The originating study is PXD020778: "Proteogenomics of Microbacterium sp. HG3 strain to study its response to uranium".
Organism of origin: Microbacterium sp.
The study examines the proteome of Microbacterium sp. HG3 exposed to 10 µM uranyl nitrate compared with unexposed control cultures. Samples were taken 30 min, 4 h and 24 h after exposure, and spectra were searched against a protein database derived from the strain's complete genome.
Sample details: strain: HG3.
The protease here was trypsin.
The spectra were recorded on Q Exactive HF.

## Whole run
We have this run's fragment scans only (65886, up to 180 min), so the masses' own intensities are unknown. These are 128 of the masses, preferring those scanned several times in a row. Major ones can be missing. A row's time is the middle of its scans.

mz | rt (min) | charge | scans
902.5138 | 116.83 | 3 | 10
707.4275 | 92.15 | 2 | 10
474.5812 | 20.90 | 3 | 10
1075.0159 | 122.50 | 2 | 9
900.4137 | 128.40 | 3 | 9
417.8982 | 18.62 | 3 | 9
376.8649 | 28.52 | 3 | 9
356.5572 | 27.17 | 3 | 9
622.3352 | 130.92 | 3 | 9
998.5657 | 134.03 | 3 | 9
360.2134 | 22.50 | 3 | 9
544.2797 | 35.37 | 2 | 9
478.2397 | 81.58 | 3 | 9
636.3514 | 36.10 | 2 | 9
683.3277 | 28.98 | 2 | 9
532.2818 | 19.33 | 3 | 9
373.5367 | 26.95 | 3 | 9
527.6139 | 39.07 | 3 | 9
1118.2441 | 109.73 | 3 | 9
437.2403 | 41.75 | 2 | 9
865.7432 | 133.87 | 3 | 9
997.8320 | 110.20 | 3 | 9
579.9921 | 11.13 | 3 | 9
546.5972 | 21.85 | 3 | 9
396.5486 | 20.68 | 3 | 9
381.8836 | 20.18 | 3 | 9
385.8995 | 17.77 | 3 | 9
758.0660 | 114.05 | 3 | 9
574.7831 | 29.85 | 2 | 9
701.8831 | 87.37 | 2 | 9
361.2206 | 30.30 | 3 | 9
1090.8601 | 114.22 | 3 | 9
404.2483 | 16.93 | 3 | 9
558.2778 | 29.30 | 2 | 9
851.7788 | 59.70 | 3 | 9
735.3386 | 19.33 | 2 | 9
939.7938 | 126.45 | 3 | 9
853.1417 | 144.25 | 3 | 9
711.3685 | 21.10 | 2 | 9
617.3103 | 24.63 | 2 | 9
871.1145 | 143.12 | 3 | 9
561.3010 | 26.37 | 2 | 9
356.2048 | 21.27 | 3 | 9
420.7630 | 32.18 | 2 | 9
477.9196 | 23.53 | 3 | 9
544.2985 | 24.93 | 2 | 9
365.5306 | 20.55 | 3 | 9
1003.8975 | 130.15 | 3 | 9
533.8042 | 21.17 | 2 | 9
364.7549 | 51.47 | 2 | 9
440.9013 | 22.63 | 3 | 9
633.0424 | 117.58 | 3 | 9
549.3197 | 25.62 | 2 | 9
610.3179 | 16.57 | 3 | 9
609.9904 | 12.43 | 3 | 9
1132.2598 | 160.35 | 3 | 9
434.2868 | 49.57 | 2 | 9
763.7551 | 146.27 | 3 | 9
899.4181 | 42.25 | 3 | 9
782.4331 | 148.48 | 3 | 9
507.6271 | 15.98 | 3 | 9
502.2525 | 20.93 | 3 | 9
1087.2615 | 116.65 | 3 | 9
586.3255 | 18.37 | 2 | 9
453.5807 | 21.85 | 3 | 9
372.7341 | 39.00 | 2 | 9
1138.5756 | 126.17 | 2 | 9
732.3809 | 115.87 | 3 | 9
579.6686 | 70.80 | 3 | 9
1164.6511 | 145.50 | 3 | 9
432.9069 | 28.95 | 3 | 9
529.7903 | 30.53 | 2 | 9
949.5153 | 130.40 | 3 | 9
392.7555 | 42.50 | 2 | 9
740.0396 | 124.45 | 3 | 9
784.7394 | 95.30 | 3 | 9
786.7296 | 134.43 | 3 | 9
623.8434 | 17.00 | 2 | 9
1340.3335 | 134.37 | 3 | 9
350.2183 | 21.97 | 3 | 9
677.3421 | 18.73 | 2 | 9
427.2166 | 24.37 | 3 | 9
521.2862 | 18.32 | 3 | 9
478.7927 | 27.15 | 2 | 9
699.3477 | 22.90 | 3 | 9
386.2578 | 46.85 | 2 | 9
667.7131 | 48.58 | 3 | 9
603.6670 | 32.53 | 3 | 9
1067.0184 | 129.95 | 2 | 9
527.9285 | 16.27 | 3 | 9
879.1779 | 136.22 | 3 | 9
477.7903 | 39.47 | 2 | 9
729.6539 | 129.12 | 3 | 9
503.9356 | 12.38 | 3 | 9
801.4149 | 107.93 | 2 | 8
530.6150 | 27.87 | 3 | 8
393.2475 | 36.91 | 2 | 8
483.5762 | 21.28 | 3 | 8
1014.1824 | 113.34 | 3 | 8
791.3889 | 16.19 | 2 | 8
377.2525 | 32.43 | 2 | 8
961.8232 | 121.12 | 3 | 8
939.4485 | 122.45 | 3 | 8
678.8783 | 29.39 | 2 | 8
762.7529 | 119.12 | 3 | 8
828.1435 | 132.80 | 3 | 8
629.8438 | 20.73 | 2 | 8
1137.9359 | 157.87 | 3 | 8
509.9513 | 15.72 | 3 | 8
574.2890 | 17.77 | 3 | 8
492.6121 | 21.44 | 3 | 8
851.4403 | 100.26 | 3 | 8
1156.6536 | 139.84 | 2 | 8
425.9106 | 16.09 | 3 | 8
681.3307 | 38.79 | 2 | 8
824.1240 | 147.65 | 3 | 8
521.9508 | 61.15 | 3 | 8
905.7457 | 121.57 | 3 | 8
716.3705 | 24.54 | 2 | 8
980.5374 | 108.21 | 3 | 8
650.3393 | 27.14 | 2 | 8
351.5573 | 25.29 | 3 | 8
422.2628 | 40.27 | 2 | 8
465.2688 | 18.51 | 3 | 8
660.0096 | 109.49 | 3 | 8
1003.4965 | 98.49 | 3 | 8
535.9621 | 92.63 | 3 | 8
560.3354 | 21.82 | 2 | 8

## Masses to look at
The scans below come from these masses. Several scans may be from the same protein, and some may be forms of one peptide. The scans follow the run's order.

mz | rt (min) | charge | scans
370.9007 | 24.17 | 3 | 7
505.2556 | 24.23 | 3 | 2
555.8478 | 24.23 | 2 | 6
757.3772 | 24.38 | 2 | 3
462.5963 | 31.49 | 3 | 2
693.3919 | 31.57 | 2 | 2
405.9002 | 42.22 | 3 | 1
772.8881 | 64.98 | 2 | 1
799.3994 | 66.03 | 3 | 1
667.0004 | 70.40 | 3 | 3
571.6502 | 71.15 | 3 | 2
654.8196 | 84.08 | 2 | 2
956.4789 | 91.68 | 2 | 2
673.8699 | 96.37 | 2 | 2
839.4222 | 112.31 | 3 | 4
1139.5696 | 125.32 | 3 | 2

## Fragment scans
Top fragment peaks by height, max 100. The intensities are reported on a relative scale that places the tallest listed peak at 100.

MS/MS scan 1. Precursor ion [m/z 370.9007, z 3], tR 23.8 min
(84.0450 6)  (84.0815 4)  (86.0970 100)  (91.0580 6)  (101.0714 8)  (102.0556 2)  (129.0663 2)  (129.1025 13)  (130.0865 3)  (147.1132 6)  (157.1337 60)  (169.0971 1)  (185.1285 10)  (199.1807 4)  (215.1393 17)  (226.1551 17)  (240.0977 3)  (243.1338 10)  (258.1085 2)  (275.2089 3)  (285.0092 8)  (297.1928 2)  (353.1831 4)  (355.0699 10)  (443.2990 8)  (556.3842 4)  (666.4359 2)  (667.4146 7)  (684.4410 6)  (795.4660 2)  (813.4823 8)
Likeliest peptide: AIIEQLAPKK
Est. probability: 99%
Labelled peaks: y1 = 147.1132, y2 = 275.2089, y4 = 443.2990, y5 = 556.3842, y6 = 684.4410, y7 = 813.4823, b2 = 185.1285, y1-H2O = 129.1025, y1-NH3 = 130.0865, y6-NH3 = 667.4146, y7-H2O = 795.4660, a2 = 157.1337, int. AP = 169.0971, int. IE-CO = 215.1393, int. PK = 226.1551, int. EQ-H2O = 240.0977, int. IE = 243.1338, int. EQ = 258.1085, int. APK = 297.1928, immonium E-H2O = 84.0450, immonium K-NH3 = 84.0815, immonium L/I = 86.0970, immonium Q = 101.0714, immonium E = 102.0556

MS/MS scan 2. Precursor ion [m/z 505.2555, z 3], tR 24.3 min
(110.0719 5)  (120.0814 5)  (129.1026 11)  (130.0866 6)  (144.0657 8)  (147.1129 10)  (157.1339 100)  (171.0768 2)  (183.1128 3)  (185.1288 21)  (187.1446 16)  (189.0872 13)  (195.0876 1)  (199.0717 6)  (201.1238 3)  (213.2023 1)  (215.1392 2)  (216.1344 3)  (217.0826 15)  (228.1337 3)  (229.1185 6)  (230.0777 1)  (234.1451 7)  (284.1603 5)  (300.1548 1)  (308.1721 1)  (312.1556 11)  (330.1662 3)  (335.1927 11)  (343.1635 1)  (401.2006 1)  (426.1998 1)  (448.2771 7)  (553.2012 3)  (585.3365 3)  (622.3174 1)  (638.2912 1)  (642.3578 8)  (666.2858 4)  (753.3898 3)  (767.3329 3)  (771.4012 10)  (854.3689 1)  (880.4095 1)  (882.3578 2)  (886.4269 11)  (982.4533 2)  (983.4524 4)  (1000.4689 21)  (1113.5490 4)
Likeliest peptide: ALDTLNDEGHLTSK
Est. probability: 99%
Labelled peaks: y1 = 147.1129, y2 = 234.1451, y3 = 335.1927, y4 = 448.2771, y5 = 585.3365, y6 = 642.3578, y7 = 771.4012, y8 = 886.4269, y9 = 1000.4689, y10 = 1113.5490, b2 = 185.1288, b3 = 300.1548, b4 = 401.2006, y1-H2O = 129.1026, y1-NH3 = 130.0866, y2-H2O = 216.1344, y7-H2O = 753.3898, y9-H2O = 982.4533, y9-NH3 = 983.4524, a2 = 157.1339, int. TS-H2O = 171.0768, int. TL-CO = 187.1446, int. TS = 189.0872, int. GH = 195.0876, int. DT-H2O = 199.0717, int. LD-CO = 201.1238, int. TL = 215.1392, int. DT = 217.0826, int. LN = 228.1337, int. LD = 229.1185, int. ND = 230.0777, int. GHL = 308.1721, int. LDT-H2O = 312.1556, int. LDT = 330.1662, int. LND = 343.1635, immonium H = 110.0719

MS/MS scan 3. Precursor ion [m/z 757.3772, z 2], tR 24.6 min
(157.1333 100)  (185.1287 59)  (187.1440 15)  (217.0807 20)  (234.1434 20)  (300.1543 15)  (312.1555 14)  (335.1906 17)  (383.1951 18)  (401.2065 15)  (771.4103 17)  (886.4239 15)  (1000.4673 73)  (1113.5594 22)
Same neutral mass as scan 2, in a different charge state and at about the same time. The peaks in common include scan 2's b3, b4, y2, y3, y7, y8, y9 and y10.
Likeliest peptide: ALDTLNDEGHLTSK
Est. probability: 99%
Labelled peaks: y2 = 234.1434, y3 = 335.1906, y7 = 771.4103, y8 = 886.4239, y9 = 1000.4673, y10 = 1113.5594, b2 = 185.1287, b3 = 300.1543, b4 = 401.2065, b4-H2O = 383.1951, a2 = 157.1333, int. DT = 217.0807

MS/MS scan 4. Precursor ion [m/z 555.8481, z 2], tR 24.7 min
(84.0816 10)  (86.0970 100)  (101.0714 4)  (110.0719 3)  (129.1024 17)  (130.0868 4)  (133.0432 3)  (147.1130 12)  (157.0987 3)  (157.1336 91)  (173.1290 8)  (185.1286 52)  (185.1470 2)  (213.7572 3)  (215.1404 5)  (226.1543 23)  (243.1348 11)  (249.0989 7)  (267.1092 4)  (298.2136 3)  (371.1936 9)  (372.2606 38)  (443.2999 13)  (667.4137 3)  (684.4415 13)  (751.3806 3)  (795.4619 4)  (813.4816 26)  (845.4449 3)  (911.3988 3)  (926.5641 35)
The same neutral mass as scan 1, in a different charge state. Recurring here: scan 1's b2, y1, y4, y6 and y7.
Likeliest peptide: AIIEQLAPKK
Est. probability: 99%
Labelled peaks: y1 = 147.1130, y3 = 372.2606, y4 = 443.2999, y6 = 684.4415, y7 = 813.4816, y8 = 926.5641, b2 = 185.1286, b3 = 298.2136, y1-H2O = 129.1024, y1-NH3 = 130.0868, y6-NH3 = 667.4137, a2 = 157.1336, int. IE-CO = 215.1404, int. PK = 226.1543, int. IE = 243.1348, int. IEQ = 371.1936, immonium K-NH3 = 84.0816, immonium L/I = 86.0970, immonium Q = 101.0714

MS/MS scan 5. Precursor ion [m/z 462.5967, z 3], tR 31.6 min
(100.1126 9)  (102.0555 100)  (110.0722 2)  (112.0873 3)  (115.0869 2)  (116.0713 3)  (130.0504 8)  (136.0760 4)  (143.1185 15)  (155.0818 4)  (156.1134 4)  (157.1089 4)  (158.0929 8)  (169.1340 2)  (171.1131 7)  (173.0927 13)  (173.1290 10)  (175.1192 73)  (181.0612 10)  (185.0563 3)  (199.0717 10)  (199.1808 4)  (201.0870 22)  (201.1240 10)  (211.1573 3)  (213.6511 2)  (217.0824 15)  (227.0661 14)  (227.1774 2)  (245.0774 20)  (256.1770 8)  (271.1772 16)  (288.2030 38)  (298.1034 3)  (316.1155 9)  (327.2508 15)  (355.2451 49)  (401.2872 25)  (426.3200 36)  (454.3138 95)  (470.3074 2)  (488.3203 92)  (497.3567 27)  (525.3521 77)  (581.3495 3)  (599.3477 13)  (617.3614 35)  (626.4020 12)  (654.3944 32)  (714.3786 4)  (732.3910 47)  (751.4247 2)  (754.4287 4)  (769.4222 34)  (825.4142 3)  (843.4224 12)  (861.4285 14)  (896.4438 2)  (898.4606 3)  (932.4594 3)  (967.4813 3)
Likeliest peptide: RVVVAEDESLIR
Est. probability: 99%
Labelled peaks: y1 = 175.1192, y2 = 288.2030, y3 = 401.2872, y4 = 488.3203, y5 = 617.3614, y6 = 732.3910, y7 = 861.4285, b2 = 256.1770, b3 = 355.2451, b4 = 454.3138, b5 = 525.3521, b6 = 654.3944, b7 = 769.4222, b8 = 898.4606, y1-H2O = 157.1089, y1-NH3 = 158.0929, y2-NH3 = 271.1772, y4-H2O = 470.3074, y5-H2O = 599.3477, y6-H2O = 714.3786, y7-H2O = 843.4224, b9-H2O = 967.4813, a3 = 327.2508, a4 = 426.3200, a5 = 497.3567, a6 = 626.4020, int. VA-CO = 143.1185, int. VA = 171.1131, int. AE-CO = 173.0927, int. SL-CO = 173.1290, int. ES-H2O = 199.0717, int. LI-CO = 199.1808, int. AE = 201.0870, int. SL = 201.1240, int. ES = 217.0824, int. ED-H2O = 227.0661, int. LI = 227.1774, int. ED = 245.0774, int. AED-H2O = 298.1034, int. AED = 316.1155, immonium E = 102.0555, immonium R-NH3 = 112.0873

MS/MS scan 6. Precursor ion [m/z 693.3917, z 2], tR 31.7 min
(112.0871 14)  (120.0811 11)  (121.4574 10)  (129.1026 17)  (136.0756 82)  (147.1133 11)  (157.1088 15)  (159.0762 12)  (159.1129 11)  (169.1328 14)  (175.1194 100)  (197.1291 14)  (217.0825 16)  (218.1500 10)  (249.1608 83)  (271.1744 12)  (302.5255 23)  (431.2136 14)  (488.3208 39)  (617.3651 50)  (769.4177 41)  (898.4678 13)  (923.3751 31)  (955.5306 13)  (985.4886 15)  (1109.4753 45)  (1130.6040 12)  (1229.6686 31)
The same neutral mass as scan 5, in a different charge state and at about the same time. The peaks in common include that scan's b7, b8, y1, y4 and y5.
Likeliest peptide: RVVVAEDESLIR
Est. probability: 99%
Labelled peaks: y1 = 175.1194, y4 = 488.3208, y5 = 617.3651, y7²⁺ = 431.2136, y10 = 1130.6040, y11 = 1229.6686, b7 = 769.4177, b8 = 898.4678, b9 = 985.4886, y1-H2O = 157.1088, y2-NH3 = 271.1744, int. ES = 217.0825, immonium R-NH3 = 112.0871

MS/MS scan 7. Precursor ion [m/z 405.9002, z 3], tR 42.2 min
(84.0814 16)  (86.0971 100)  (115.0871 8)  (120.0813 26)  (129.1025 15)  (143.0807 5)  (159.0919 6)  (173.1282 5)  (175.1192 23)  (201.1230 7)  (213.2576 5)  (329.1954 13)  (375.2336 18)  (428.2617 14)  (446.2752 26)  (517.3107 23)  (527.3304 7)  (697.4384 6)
Likeliest peptide: AKWELAAASLR
Est. probability: 90%
Labelled peaks: y1 = 175.1192, y3 = 375.2336, y4 = 446.2752, y5 = 517.3107, y4-H2O = 428.2617, int. AA-CO = 115.0871, int. AA = 143.0807, int. SL-CO = 173.1282, int. SL = 201.1230, immonium K-NH3 = 84.0814, immonium L/I = 86.0971, immonium W = 159.0919

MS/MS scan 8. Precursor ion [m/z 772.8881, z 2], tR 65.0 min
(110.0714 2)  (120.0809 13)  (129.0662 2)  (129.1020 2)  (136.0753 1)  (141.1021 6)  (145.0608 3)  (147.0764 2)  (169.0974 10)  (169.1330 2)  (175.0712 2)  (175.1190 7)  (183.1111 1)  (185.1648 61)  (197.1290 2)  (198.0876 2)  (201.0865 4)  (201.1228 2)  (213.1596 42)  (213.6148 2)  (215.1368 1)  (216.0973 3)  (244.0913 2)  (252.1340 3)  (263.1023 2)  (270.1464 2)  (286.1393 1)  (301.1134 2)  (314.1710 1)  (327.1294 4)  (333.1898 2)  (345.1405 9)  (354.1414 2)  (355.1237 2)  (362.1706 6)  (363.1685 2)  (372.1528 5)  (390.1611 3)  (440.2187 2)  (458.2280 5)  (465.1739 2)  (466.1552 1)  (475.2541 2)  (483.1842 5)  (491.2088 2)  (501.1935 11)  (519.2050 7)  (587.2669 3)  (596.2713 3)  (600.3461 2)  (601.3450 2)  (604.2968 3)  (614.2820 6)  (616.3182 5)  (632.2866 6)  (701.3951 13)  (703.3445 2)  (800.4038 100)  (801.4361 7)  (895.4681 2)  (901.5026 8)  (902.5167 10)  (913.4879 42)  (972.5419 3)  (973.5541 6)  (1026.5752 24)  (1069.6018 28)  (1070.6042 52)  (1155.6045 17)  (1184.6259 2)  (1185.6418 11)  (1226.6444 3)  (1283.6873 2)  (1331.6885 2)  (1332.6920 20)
Likeliest peptide: SSSGAEILPSPWSAR
Est. probability: 99%
Labelled peaks: y1 = 175.1190, y3 = 333.1898, y5 = 616.3182, y6 = 703.3445, y7 = 800.4038, y8 = 913.4879, y9 = 1026.5752, y10 = 1155.6045, y11 = 1226.6444, y12 = 1283.6873, b2 = 175.0712, b5 = 390.1611, b6 = 519.2050, b7 = 632.2866, y8-H2O = 895.4681, b3-H2O = 244.0913, b4-H2O = 301.1134, b5-H2O = 372.1528, b6-H2O = 501.1935, b7-H2O = 614.2820, a2 = 147.0764, a6 = 491.2088, a7 = 604.2968, int. SGA-H2O = 198.0876, int. SGA = 216.0973, int. AEI = 314.1710, int. SGAE = 345.1405
Probably mixed in: IVFDPATVTARPVAS/2 at m/z 772.43, with b2 = 213.1596, b4 = 475.2541, y6 = 600.3461, y7 = 701.3951, y9 = 901.5026, y10 = 972.5419, y11 = 1069.6018, y12 = 1184.6259, y13 = 1331.6885

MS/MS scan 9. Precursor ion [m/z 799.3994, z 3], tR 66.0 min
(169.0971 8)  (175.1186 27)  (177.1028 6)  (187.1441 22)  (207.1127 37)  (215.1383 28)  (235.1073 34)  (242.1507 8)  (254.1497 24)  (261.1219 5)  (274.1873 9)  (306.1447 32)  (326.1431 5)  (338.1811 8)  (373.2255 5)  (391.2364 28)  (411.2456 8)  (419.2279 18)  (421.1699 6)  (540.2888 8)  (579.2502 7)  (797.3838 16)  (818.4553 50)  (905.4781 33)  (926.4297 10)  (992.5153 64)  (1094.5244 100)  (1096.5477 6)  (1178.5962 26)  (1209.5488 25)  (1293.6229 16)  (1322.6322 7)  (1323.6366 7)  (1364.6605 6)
Likeliest peptide: ITGFIQAANSALDPAEQEEHVR
Est. probability: 99%
Labelled peaks: y1 = 175.1186, y2 = 274.1873, y3 = 411.2456, y4 = 540.2888, y6 = 797.3838, y7 = 926.4297, y9 = 1094.5244, y10 = 1209.5488, y11 = 1322.6322, b2 = 215.1383, b4 = 419.2279, b3-H2O = 254.1497, a2 = 187.1441, a4 = 391.2364, int. PA = 169.0971, int. IQ = 242.1507, int. TGF = 306.1447, y11+i = 1323.6366

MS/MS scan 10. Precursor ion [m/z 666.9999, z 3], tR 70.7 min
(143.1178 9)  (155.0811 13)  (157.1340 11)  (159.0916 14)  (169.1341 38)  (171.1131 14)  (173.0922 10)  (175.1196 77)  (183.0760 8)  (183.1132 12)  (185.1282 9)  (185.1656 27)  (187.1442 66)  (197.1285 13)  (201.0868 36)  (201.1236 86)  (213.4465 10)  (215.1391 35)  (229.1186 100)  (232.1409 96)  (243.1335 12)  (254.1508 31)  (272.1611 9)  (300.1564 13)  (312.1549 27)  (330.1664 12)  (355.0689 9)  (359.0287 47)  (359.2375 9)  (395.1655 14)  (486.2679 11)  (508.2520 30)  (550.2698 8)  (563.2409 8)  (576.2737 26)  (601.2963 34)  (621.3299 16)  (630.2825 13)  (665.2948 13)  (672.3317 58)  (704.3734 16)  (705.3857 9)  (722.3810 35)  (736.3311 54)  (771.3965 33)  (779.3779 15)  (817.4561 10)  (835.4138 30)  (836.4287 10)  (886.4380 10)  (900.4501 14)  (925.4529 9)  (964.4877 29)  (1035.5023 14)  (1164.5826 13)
Likeliest peptide: HEQIITLEAEVADM(+15.99)VER
Est. probability: 99%
Labelled peaks: y1 = 175.1196, y4 = 550.2698, y5 = 665.2948, y6 = 736.3311, y7 = 835.4138, b3 = 395.1655, b4 = 508.2520, b5 = 621.3299, b6 = 722.3810, b10 = 1164.5826, y4-CH4SO = 486.2679, y5-CH4SO = 601.2963, y6-CH4SO = 672.3317, y7-CH4SO = 771.3965, b6-H2O = 704.3734, b7-H2O = 817.4561, int. AEV = 300.1564

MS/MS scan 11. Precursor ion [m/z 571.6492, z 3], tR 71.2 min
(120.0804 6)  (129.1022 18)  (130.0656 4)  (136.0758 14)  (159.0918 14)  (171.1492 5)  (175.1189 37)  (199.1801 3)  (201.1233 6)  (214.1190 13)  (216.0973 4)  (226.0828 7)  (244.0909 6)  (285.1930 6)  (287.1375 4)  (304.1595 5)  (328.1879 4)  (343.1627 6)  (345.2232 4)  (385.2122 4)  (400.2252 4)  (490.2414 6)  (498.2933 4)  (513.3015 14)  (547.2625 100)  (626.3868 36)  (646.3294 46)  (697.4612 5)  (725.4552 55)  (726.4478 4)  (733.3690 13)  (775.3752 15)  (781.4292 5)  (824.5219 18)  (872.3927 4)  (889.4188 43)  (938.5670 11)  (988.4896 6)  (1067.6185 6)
Likeliest peptide: KGVDLLVVNEVGWER
Est. probability: 99%
Labelled peaks: y1 = 175.1189, y2 = 304.1595, y3 = 490.2414, y4 = 547.2625, y5 = 646.3294, y6 = 775.3752, y7 = 889.4188, y8 = 988.4896, b3 = 285.1930, b4 = 400.2252, b5 = 513.3015, b6 = 626.3868, b7 = 725.4552, b8 = 824.5219, b9 = 938.5670, b10 = 1067.6185, y2-NH3 = 287.1375, y7-NH3 = 872.3927, a7 = 697.4612, int. VN = 214.1190, int. NE-CO = 216.0973, int. NE-H2O = 226.0828, int. NE = 244.0909, int. VDL = 328.1879, int. VNE = 343.1627, immonium W = 159.0918

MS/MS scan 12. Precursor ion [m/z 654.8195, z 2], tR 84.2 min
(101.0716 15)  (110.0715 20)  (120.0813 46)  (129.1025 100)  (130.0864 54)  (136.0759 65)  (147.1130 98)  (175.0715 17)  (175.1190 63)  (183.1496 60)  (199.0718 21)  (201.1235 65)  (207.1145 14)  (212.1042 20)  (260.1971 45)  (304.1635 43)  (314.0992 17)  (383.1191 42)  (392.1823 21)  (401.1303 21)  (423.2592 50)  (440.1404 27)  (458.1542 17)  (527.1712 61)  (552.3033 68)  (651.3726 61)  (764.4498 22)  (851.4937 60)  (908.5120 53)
Likeliest peptide: (-17.03)-QSDSGSLVEYLK
Est. probability: 99%
Labelled peaks: y1 = 147.1130, y2 = 260.1971, y3 = 423.2592, y4 = 552.3033, y5 = 651.3726, y6 = 764.4498, y7 = 851.4937, y8 = 908.5120, b2 = 199.0718, b3 = 314.0992, b4 = 401.1303, b5 = 458.1542, y1-H2O = 129.1025, y1-NH3 = 130.0864, b4-H2O = 383.1191, b5-H2O = 440.1404, b6-H2O = 527.1712, int. SL = 201.1235, int. VEY = 392.1823, immonium Q = 101.0716, immonium Y = 136.0759

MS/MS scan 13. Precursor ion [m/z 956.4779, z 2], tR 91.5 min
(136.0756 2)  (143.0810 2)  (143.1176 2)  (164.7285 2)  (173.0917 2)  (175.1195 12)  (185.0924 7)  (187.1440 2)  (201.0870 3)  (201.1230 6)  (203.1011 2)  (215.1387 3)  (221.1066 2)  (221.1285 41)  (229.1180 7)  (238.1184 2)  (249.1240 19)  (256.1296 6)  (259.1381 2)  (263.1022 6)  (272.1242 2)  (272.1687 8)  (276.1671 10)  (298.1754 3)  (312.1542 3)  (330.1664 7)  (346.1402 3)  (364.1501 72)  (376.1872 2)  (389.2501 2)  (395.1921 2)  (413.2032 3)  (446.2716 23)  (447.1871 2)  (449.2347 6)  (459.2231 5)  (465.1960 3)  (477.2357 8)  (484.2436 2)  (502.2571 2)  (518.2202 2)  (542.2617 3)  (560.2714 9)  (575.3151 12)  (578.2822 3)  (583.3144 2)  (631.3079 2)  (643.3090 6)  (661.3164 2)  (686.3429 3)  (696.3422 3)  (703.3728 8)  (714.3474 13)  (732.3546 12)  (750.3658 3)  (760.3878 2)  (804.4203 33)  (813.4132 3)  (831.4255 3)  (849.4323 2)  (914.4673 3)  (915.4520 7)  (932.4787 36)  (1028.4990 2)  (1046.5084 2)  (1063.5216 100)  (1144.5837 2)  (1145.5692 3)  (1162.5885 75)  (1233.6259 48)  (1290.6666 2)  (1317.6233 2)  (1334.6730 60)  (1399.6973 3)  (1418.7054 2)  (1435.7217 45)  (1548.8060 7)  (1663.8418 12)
Likeliest peptide: TFDLTTAVMQTQEGLTR
Est. probability: 99%
Labelled peaks: y1 = 175.1195, y2 = 276.1671, y3 = 389.2501, y4 = 446.2716, y5 = 575.3151, y6 = 703.3728, y7 = 804.4203, y8 = 932.4787, y9 = 1063.5216, y10 = 1162.5885, y11 = 1233.6259, y12 = 1334.6730, y13 = 1435.7217, y14 = 1548.8060, y15 = 1663.8418, b2 = 249.1240, b3 = 364.1501, b4 = 477.2357, b5 = 578.2822, b7 = 750.3658, b8 = 849.4323, y2-NH3 = 259.1381, y6-NH3 = 686.3429, y8-H2O = 914.4673, y8-NH3 = 915.4520, y10-H2O = 1144.5837, y10-NH3 = 1145.5692, y13-NH3 = 1418.7054, b3-H2O = 346.1402, b4-H2O = 459.2231, b5-H2O = 560.2714, b6-H2O = 661.3164, b7-H2O = 732.3546, b8-H2O = 831.4255, a2 = 221.1285, int. TA = 173.0917, int. TT-H2O = 185.0924, int. LT-CO = 187.1440, int. DL-CO = 201.1230, int. TT = 203.1011, int. LT = 215.1387, int. DL = 229.1180, int. FD = 263.1022, int. DLT-H2O = 312.1542, int. DLT = 330.1664, int. FDL = 376.1872

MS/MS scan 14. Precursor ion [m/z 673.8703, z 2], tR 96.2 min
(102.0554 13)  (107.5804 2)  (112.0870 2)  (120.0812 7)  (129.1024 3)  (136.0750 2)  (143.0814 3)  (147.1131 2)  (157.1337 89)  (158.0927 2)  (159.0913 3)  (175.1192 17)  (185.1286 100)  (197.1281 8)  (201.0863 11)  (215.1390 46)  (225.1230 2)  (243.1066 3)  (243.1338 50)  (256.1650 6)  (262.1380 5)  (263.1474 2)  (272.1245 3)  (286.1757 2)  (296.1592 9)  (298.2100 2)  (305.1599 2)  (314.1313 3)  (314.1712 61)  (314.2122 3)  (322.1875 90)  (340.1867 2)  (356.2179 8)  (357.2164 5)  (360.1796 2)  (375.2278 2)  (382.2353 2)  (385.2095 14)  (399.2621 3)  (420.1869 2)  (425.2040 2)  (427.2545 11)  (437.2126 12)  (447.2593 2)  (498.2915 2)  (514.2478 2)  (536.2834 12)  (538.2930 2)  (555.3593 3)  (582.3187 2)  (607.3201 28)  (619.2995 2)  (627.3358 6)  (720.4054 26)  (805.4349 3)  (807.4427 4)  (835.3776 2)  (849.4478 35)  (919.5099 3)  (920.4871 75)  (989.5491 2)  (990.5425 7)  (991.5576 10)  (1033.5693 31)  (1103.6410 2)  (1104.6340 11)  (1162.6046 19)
Likeliest peptide: ALEIAELAVDFR
Est. probability: 99%
Labelled peaks: y1 = 175.1192, y2 = 322.1875, y3 = 437.2126, y4 = 536.2834, y5 = 607.3201, y6 = 720.4054, y7 = 849.4478, y8 = 920.4871, y9 = 1033.5693, y10 = 1162.6046, b2 = 185.1286, b3 = 314.1712, b4 = 427.2545, b5 = 498.2915, b6 = 627.3358, y1-NH3 = 158.0927, y2-NH3 = 305.1599, y3-NH3 = 420.1869, b3-H2O = 296.1592, a2 = 157.1337, a3 = 286.1757, a4 = 399.2621, int. AE = 201.0863, int. LE-CO = 215.1390, int. LE-H2O = 225.1230, int. LE = 243.1338, int. LEI = 356.2179, int. AELA = 385.2095, immonium E = 102.0554, immonium R-NH3 = 112.0870, immonium F = 120.0812

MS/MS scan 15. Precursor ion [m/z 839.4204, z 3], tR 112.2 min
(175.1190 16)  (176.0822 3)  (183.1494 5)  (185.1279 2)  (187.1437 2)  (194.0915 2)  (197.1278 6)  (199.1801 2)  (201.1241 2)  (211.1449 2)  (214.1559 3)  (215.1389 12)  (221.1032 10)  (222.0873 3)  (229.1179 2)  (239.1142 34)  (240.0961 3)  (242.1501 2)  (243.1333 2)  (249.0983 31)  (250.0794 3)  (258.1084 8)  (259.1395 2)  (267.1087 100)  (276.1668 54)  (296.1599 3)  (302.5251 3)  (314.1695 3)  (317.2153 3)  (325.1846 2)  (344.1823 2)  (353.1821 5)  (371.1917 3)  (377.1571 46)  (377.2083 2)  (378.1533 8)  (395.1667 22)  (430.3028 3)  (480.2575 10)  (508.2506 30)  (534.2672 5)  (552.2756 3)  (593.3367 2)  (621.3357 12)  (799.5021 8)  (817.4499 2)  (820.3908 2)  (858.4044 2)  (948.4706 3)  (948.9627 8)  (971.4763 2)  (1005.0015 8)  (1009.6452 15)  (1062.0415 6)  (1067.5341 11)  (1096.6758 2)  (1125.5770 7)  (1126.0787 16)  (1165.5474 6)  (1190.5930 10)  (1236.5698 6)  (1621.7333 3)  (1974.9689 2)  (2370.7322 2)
Relative to scan 10, the neutral mass is about 517.26 Da heavier. The peaks in common include scan 10's b3, b4, b5 and y1. Shifted by that mass: scan 10's y4 to 1067.5341 (y8 here).
Likeliest peptide: HEQIITLEAEVADMVERFETR
Est. probability: 90%
Labelled peaks: y1 = 175.1190, y2 = 276.1668, y4 = 552.2756, y8 = 1067.5341, y8²⁺ = 534.2672, y16²⁺ = 948.4706, y17²⁺ = 1005.0015, y19²⁺ = 1125.5770, b2 = 267.1087, b3 = 395.1667, b4 = 508.2506, b5 = 621.3357, y2-NH3 = 259.1395, y6-NH3 = 820.3908, y10-NH3 = 1236.5698, b2-H2O = 249.0983, b3-H2O = 377.1571, b6-NH3²⁺ = 353.1821, b7-H2O = 817.4499, a2 = 239.1142, a4 = 480.2575, a5 = 593.3367, int. IT-CO = 187.1437, int. IT-H2O = 197.1278, int. EV-CO = 201.1241, int. QI-CO = 214.1559, int. IT = 215.1389, int. EV = 229.1179, int. EQ-H2O = 240.0961, int. QI = 242.1501, int. EQ = 258.1084, int. TLE = 344.1823, int. EQI = 371.1917, y19²⁺+i = 1126.0787
Probably mixed in: EIAAGSDLDVYSEASPLGQAILGLK/3 at m/z 839.77, with b2 = 243.1333, b3 = 314.1695, y4 = 430.3028, y8 = 799.5021, y10 = 1009.6452, y11 = 1096.6758

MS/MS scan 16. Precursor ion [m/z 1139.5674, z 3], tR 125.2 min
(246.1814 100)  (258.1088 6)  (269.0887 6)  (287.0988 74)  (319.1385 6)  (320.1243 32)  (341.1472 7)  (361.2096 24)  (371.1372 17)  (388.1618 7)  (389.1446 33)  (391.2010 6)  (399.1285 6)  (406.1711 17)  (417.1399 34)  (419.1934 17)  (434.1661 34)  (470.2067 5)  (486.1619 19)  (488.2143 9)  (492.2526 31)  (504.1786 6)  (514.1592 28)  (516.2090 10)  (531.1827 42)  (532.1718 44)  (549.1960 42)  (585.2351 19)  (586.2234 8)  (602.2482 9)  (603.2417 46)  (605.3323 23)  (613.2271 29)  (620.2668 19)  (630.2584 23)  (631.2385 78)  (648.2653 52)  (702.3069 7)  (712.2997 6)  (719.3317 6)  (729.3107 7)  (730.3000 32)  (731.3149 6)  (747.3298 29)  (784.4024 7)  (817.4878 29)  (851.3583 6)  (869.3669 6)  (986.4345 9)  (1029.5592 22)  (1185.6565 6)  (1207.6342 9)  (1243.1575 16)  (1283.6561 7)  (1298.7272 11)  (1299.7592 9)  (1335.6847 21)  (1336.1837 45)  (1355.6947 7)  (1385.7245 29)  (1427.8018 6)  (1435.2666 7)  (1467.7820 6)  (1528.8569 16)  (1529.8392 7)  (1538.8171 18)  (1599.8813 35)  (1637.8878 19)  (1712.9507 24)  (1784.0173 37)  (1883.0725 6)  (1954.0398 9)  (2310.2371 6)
Likeliest peptide: DNGFDVVGEAGDGETAVALATELRPDLVIMDVK
Est. probability: 99%
Labelled peaks: y2 = 246.1814, y3 = 361.2096, y4 = 492.2526, y5 = 605.3323, y7 = 817.4878, y9 = 1029.5592, y10 = 1185.6565, y12 = 1427.8018, y13 = 1528.8569, y14 = 1599.8813, y15 = 1712.9507, y16 = 1784.0173, y17 = 1883.0725, y26²⁺ = 1335.6847, b3 = 287.0988, b4 = 434.1661, b5 = 549.1960, b6 = 648.2653, b7 = 747.3298, b3-H2O = 269.0887, b4-NH3 = 417.1399, b5-H2O = 531.1827, b5-NH3 = 532.1718, b6-H2O = 630.2584, b6-NH3 = 631.2385, b7-H2O = 729.3107, b7-NH3 = 730.3000, b10-H2O = 986.4345, a4 = 406.1711, a6 = 620.2668, int. GEA = 258.1088, int. NGF = 319.1385, int. GFD = 320.1243, int. GFDV = 419.1934, y26²⁺+i = 1336.1837

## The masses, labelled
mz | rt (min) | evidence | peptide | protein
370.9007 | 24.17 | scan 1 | AIIEQLAPKK | Response regulator (A0ACD4BCA7)
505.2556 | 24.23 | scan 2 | ALDTLNDEGHLTSK | -
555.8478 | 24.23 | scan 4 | AIIEQLAPKK | Response regulator (A0ACD4BCA7)
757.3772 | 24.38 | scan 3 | ALDTLNDEGHLTSK | -
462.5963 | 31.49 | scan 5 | RVVVAEDESLIR | Response regulator (A0ACD4BCA7)
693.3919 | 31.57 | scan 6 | RVVVAEDESLIR | Response regulator (A0ACD4BCA7)
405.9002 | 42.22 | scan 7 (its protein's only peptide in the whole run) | AKWELAAASLR | aspS (rests on one peptide)
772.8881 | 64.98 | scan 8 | SSSGAEILPSPWSAR | -
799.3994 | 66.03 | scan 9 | ITGFIQAANSALDPAEQEEHVR | -
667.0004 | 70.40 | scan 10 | HEQIITLEAEVADM(+15.99)VER | Response regulator (A0ACD4BCA7)
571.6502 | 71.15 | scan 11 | KGVDLLVVNEVGWER | coaBC
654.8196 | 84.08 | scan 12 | (-17.03)-QSDSGSLVEYLK | add1
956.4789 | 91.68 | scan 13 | TFDLTTAVMQTQEGLTR | add1
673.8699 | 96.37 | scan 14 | ALEIAELAVDFR | add1
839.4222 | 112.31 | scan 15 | HEQIITLEAEVADMVERFETR | Response regulator (A0ACD4BCA7)
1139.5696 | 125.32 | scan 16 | DNGFDVVGEAGDGETAVALATELRPDLVIMDVK | Response regulator (A0ACD4BCA7)

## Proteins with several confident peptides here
- Scans 1, 4, 5, 6, 10, 15 and 16: 5 peptides of Response regulator (NMQ05_09030, A0ACD4BCA7, Microbacterium maritypicum). These scans cover residues 18-29, 38-70, 135-155 and 197-206 of its 206 residues.
- Scans 12, 13 and 14: 3 peptides of adenosine deaminase (add1, A0A4Y4B7Y2, Microbacterium maritypicum). These scans cover residues 63-91 and 164-175 of its 371 residues.